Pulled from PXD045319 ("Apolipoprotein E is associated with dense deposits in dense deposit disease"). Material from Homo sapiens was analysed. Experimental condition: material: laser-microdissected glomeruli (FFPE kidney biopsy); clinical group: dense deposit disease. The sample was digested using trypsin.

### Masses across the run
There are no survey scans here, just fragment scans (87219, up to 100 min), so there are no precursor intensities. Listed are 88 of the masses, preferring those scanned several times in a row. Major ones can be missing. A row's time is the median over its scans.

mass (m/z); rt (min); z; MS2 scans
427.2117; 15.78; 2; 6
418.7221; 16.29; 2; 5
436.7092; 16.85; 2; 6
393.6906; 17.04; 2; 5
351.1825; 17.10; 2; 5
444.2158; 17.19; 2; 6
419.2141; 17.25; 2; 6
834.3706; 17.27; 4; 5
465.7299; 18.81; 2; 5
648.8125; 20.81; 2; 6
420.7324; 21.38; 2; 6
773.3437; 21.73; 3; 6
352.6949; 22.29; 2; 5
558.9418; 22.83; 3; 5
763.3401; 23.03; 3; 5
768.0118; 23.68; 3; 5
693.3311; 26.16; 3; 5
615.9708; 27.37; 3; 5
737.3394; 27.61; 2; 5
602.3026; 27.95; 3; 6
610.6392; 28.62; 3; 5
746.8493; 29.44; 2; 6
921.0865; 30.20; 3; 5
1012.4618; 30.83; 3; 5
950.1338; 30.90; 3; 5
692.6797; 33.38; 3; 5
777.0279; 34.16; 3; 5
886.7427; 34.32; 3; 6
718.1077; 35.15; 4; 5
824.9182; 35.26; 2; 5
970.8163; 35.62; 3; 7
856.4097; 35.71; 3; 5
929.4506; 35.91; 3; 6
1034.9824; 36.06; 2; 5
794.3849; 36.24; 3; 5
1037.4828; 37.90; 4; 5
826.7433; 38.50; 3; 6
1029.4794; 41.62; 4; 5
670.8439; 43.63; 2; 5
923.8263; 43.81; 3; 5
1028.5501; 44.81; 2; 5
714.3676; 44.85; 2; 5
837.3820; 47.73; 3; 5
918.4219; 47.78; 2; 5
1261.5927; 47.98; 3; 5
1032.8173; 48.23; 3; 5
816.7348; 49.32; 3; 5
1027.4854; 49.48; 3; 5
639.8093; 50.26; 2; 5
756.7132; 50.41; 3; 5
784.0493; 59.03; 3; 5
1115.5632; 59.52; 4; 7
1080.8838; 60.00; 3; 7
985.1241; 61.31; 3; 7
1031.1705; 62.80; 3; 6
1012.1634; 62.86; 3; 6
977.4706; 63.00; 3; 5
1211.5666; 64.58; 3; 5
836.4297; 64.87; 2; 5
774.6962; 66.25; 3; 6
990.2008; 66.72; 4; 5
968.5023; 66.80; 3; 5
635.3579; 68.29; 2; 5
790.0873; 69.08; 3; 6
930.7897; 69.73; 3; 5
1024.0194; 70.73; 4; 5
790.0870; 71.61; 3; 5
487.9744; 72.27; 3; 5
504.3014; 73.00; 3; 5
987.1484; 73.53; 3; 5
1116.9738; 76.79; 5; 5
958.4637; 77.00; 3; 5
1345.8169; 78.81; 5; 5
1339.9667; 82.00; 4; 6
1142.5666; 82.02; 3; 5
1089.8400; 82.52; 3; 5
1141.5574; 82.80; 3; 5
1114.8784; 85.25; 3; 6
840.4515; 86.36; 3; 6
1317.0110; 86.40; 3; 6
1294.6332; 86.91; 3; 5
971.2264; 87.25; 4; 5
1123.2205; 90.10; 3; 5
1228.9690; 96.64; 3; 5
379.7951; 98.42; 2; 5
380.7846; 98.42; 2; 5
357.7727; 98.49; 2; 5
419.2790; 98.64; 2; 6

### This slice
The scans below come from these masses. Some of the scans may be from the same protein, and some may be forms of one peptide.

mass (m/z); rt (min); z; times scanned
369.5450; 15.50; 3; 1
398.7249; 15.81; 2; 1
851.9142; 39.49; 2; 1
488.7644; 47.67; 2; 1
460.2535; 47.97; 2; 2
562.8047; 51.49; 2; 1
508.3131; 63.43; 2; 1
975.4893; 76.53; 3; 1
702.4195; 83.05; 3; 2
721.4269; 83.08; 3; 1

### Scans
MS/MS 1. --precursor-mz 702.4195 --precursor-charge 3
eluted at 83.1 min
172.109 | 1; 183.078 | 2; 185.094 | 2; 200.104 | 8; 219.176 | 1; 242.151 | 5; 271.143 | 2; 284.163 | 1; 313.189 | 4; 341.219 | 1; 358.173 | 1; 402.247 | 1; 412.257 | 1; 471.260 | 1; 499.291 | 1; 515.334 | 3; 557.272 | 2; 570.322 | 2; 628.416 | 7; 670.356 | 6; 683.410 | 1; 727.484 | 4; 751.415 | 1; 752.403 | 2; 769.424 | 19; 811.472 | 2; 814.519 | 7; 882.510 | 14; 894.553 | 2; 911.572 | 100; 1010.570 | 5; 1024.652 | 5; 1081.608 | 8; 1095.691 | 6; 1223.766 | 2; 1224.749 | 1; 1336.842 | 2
Suggested sequence: AQASAQLVIQALPSVLINIR, probability 99%
Peak assignments: 172.109 (a2+), 183.078 (b2-NH3+), 185.094 (internal PS), 200.104 (b2+), 242.151 (internal QL), 271.143 (b3+), 284.163 (internal PSV), 313.189 (internal AQL), 341.219 (internal QLV), 358.173 (b4+), 402.247 (y3+), 412.257 (internal AQLV), 515.334 (y4+), 557.272 (b6+), 628.416 (y5+), 670.356 (b7+), 727.484 (y6+), 751.415 (b8-H2O+), 752.403 (b8-NH3+), 769.424 (b8+), 814.519 (y7+), 882.510 (b9+), 894.553 (y8-NH3+), 911.572 (y8+), 1010.570 (b10+), 1024.652 (y9+), 1081.608 (b11+), 1095.691 (y10+), 1223.766 (y11+), 1336.842 (y12+)

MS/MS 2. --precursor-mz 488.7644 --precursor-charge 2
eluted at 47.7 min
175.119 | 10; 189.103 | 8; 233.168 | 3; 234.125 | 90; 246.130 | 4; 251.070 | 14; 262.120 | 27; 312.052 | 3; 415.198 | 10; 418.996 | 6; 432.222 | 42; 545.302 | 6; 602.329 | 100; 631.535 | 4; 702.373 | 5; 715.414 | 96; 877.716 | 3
Suggested sequence: [Carbamidomethyl]-FGAVLDAAR, probability 60%; another sequence or form, probability 40%
Peak assignments: 175.119 (y1+), 234.125 (a2+), 262.120 (b2+), 415.198 (y4-NH3+), 432.222 (b4+), 545.302 (b5+), 715.414 (y7+)

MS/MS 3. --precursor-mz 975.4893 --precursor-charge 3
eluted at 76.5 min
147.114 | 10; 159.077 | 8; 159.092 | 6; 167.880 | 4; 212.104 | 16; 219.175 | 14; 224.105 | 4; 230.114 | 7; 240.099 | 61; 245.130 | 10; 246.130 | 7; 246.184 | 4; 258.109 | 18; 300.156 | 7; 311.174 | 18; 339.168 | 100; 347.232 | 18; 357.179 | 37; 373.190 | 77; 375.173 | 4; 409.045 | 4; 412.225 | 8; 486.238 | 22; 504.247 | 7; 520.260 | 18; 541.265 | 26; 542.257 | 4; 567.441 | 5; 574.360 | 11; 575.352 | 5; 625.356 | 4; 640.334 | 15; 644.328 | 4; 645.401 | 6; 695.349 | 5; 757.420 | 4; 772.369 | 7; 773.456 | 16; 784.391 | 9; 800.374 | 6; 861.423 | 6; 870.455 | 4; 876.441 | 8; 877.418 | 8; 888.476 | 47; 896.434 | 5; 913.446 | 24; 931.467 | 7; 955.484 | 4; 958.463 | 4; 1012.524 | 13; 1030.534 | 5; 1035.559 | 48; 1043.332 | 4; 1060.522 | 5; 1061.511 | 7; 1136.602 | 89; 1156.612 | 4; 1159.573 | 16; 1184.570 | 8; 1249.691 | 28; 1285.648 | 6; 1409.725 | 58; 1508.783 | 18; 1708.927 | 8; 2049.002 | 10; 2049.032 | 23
Suggested sequence: [Carbamidomethyl]-EAVFPFQPGSVAEVC[Carbamidomethyl]ITFDQANLTVK, probability 55%; E[Carbamidomethyl]AVFPFQPGSVAEVC[Carbamidomethyl]ITFDQANLTVK, probability 10%; another sequence or form, probability 35%
Positional isomers that this scan does not fully resolve.
Peak assignments for the leading candidate: 147.114 (y1+), 159.077 (a1+), 230.114 (a2+), 240.099 (b2-H2O+), 245.130 (internal FP), 246.184 (y2+), 258.109 (b2+), 300.156 (internal VAE), 339.168 (b3-H2O+), 347.232 (y3+), 357.179 (b3+), 373.190 (internal PFQ), 375.173 (internal C[Carbamidomethyl]IT), 412.225 (internal PGSVA), 486.238 (b4-H2O+), 504.247 (b4+), 520.260 (internal FPFQ), 541.265 (internal PGSVAE), 574.360 (y5+), 625.356 (y11++), 645.401 (y6+), 773.456 (y7+), 870.455 (y8-H2O+), 876.441 (b7+), 888.476 (y8+), 955.484 (b8-H2O+), 1035.559 (y9+), 1136.602 (y10+), 1249.691 (y11+), 1409.725 (y12+), 1508.783 (y13+), 2049.032 (y19+)

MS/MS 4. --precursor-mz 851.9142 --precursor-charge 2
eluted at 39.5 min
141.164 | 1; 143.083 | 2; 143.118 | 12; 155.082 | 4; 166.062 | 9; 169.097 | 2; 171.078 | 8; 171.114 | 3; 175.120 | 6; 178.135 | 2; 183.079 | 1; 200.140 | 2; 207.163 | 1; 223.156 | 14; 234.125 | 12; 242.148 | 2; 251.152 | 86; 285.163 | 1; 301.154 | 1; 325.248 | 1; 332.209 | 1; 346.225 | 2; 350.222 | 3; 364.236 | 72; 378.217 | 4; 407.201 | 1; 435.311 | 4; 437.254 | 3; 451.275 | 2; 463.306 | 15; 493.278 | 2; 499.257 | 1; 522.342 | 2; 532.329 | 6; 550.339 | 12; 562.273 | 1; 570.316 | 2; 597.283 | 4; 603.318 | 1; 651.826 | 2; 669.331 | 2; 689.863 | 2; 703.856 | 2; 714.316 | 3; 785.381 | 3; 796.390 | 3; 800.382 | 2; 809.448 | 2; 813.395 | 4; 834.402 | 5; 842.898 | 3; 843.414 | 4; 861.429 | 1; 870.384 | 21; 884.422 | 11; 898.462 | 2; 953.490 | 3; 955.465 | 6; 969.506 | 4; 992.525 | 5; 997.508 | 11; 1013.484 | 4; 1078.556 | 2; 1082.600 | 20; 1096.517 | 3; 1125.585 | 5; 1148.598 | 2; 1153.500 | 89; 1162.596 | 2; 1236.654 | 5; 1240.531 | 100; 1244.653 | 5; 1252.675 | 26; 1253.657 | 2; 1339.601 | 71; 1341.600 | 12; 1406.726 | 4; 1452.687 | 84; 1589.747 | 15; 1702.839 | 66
Suggested sequence: LHLVSPADSGEYVC[Carbamidomethyl]R, probability 99%
Peak assignments: 169.097 (internal PA), 175.120 (y1+), 223.156 (a2+), 251.152 (b2+), 346.225 (b3-H2O+), 350.222 (internal HLV), 364.236 (b3+), 435.311 (a4+), 437.254 (internal HLVS), 463.306 (b4+), 522.342 (a5+), 532.329 (b5-H2O+), 550.339 (b5+), 597.283 (y4+), 870.384 (y7+), 1153.500 (y10+), 1240.531 (y11+), 1339.601 (y12+), 1452.687 (y13+), 1589.747 (y14+), 1702.839 (precursor+)

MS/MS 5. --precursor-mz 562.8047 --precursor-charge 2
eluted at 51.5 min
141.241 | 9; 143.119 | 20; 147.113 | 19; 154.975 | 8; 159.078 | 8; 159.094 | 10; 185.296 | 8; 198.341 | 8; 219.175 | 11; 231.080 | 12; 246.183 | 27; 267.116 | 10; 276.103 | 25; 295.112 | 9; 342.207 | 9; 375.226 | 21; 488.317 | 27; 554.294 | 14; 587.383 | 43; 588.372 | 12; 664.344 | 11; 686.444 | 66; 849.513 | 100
Suggested sequence: SGMYVVIEVK, probability 99%
Peak assignments: 147.113 (y1+), 246.183 (y2+), 267.116 (internal MY-CO), 276.103 (b3+), 295.112 (internal MY), 342.207 (internal VIE), 375.226 (y3+), 488.317 (y4+), 554.294 (precursor-NH3++), 587.383 (y5+), 686.444 (y6+), 849.513 (y7+)

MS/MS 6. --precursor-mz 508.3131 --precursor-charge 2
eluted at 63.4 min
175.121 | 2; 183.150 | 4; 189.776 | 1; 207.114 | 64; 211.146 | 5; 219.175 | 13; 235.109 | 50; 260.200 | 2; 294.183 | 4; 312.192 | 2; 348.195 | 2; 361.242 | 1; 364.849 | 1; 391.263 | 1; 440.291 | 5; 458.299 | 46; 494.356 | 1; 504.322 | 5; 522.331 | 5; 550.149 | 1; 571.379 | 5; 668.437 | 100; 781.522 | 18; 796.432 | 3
Suggested sequence: SFLPLPTIK, probability 99%
Peak assignments: 183.150 (internal LP-CO), 207.114 (a2+), 211.146 (internal LP), 235.109 (b2+), 260.200 (y2+), 294.183 (internal LPT-H2O), 312.192 (internal LPT), 348.195 (b3+), 361.242 (y3+), 391.263 (y7++), 440.291 (y4-H2O+), 458.299 (y4+), 522.331 (internal PLPTI), 571.379 (y5+), 668.437 (y6+), 781.522 (y7+)

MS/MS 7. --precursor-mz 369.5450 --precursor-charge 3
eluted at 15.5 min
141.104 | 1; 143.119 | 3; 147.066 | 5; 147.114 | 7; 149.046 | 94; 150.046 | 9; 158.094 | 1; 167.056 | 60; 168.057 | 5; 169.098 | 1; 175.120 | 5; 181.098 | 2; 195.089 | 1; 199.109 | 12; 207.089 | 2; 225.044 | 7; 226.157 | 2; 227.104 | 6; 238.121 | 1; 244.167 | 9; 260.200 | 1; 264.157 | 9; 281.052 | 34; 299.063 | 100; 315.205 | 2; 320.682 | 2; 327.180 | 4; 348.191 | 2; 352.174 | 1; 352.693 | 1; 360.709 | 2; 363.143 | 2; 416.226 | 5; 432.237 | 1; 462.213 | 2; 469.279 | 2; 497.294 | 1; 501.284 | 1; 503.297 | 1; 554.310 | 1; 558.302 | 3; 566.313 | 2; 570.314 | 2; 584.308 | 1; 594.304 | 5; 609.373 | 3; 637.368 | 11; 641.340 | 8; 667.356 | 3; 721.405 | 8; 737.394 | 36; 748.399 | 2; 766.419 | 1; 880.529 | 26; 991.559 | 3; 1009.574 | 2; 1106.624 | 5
Suggested sequence: PEPAK[Methyl]SAPAPK, probability 35%; another sequence or form, probability 65%
Peak assignments: 147.114 (y1+), 199.109 (a2+), 226.157 (y2-H2O+), 227.104 (b2+), 244.167 (y2+), 315.205 (y3+), 348.191 (b7++), 432.237 (b9++), 880.529 (y9+), 991.559 (y10-H2O+), 1009.574 (y10+), 1106.624 (precursor+)

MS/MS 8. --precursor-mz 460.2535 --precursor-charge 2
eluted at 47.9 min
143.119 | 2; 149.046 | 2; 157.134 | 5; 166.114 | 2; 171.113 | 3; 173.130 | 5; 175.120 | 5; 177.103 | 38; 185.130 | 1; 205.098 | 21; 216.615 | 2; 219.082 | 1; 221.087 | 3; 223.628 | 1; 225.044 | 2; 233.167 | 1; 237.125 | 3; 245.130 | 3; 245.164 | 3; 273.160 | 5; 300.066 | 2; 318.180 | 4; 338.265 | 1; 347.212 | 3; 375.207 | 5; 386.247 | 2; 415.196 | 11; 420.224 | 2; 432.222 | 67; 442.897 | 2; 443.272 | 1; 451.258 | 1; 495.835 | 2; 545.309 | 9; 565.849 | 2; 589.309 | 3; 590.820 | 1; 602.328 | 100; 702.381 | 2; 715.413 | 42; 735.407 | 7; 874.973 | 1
Suggested sequence: FGAVLDAAR, probability 85%; another sequence or form, probability 15%
Peak assignments: 143.119 (internal AV-CO), 171.113 (internal AV), 175.120 (y1+), 177.103 (a2+), 205.098 (b2+), 216.615 (y4++), 273.160 (y5++), 347.212 (a4+), 375.207 (b4+), 415.196 (y4-NH3+), 432.222 (y4+), 545.309 (y5+), 715.413 (y7+)

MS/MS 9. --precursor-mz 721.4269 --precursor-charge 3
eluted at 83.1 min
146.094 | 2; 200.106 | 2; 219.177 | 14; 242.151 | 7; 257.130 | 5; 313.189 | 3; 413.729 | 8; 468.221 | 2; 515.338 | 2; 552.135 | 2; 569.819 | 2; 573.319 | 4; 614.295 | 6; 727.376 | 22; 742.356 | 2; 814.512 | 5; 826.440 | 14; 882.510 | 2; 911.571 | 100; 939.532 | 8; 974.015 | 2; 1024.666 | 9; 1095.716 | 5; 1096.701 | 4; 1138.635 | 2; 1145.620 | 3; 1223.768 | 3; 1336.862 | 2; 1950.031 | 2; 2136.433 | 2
Suggested sequence: [Carbamidomethyl]-AQASAQLVIQALPSVLINIR, probability 35%; another sequence or form, probability 65%
Peak assignments: 200.106 (internal QA), 242.151 (internal QL), 257.130 (b2+), 313.189 (internal AQL), 468.221 (b5-H2O+), 515.338 (y4+), 614.295 (b6+), 727.376 (b7+), 814.512 (y7+), 826.440 (b8+), 911.571 (y8+), 939.532 (b9+), 1024.666 (y9+), 1095.716 (y10+), 1138.635 (b11+), 1223.768 (y11+), 1336.862 (y12+)

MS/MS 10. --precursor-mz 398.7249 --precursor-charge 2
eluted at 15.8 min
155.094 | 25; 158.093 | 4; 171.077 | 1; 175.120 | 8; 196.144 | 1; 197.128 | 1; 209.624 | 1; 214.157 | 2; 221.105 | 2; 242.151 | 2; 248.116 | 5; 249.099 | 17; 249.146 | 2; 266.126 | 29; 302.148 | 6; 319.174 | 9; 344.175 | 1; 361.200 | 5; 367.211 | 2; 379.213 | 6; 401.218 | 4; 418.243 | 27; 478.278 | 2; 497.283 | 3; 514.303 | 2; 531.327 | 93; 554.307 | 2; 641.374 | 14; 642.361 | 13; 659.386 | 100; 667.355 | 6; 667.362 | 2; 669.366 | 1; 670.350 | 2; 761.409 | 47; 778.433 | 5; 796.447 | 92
Suggested sequence: HQIVGSR, probability 99%
Peak assignments: 158.093 (y1-NH3+), 175.120 (y1+), 209.624 (y4++), 214.157 (internal QI-CO), 242.151 (internal QI), 248.116 (b2-H2O+), 249.099 (b2-NH3+), 266.126 (b2+), 302.148 (y3-NH3+), 319.174 (y3+), 361.200 (b3-H2O+), 379.213 (b3+), 401.218 (y4-NH3+), 418.243 (y4+), 478.278 (b4+), 514.303 (y5-NH3+), 531.327 (y5+), 641.374 (y6-H2O+), 642.361 (y6-NH3+), 659.386 (y6+), 796.447 (precursor+)

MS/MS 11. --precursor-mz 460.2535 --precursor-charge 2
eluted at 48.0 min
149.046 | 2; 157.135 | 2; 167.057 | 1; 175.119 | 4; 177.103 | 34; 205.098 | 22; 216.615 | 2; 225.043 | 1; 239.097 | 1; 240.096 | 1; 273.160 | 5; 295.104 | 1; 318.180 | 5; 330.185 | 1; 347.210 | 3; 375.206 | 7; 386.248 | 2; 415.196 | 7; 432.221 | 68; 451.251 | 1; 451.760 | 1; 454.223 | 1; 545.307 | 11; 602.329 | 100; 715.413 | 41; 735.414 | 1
The same precursor as scan 8 and at about the same time. Shared peaks include scan 8's b2+, b4+, y1+, y4+, y4++, y5+, y5++ and y7+.
Suggested sequence: FGAVLDAAR, probability 95%
Peak assignments: 175.119 (y1+), 177.103 (a2+), 205.098 (b2+), 216.615 (y4++), 273.160 (y5++), 347.210 (a4+), 375.206 (b4+), 415.196 (y4-NH3+), 432.221 (y4+), 451.251 (precursor-H2O++), 545.307 (y5+), 715.413 (y7+)

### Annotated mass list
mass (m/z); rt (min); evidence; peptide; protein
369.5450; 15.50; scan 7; PEPAK[Methyl]SAPAPK (only a guess); H2BC11 (or a close relative), if the peptide is right
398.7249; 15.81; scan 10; HQIVGSR; HSPG2
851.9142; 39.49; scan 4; LHLVSPADSGEYVC[Carbamidomethyl]R; HSPG2
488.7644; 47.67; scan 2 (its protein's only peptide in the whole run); [Carbamidomethyl]-FGAVLDAAR (uncertain); KIF12, if the peptide is right (rests on one peptide)
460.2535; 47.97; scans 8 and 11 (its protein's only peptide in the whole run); FGAVLDAAR; KIF12 (rests on one peptide)
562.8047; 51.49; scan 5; SGMYVVIEVK; GGCT
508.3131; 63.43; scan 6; SFLPLPTIK; HSPG2
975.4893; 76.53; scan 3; [Carbamidomethyl]-EAVFPFQPGSVAEVC[Carbamidomethyl]ITFDQANLTVK (uncertain); LGALS1, if the peptide is right
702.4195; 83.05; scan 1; AQASAQLVIQALPSVLINIR; HSPG2
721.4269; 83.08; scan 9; [Carbamidomethyl]-AQASAQLVIQALPSVLINIR (only a guess); HSPG2, if the peptide is right

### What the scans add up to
- Scans 1, 4, 6 and 10: 4 peptides of Basement membrane-specific heparan sulfate proteoglycan core protein (HSPG2, P98160). These scans cover residues 2578-2584, 2978-2992, 3475-3494 and 3672-3680 of its 4391 residues. Scan 9 may belong here too.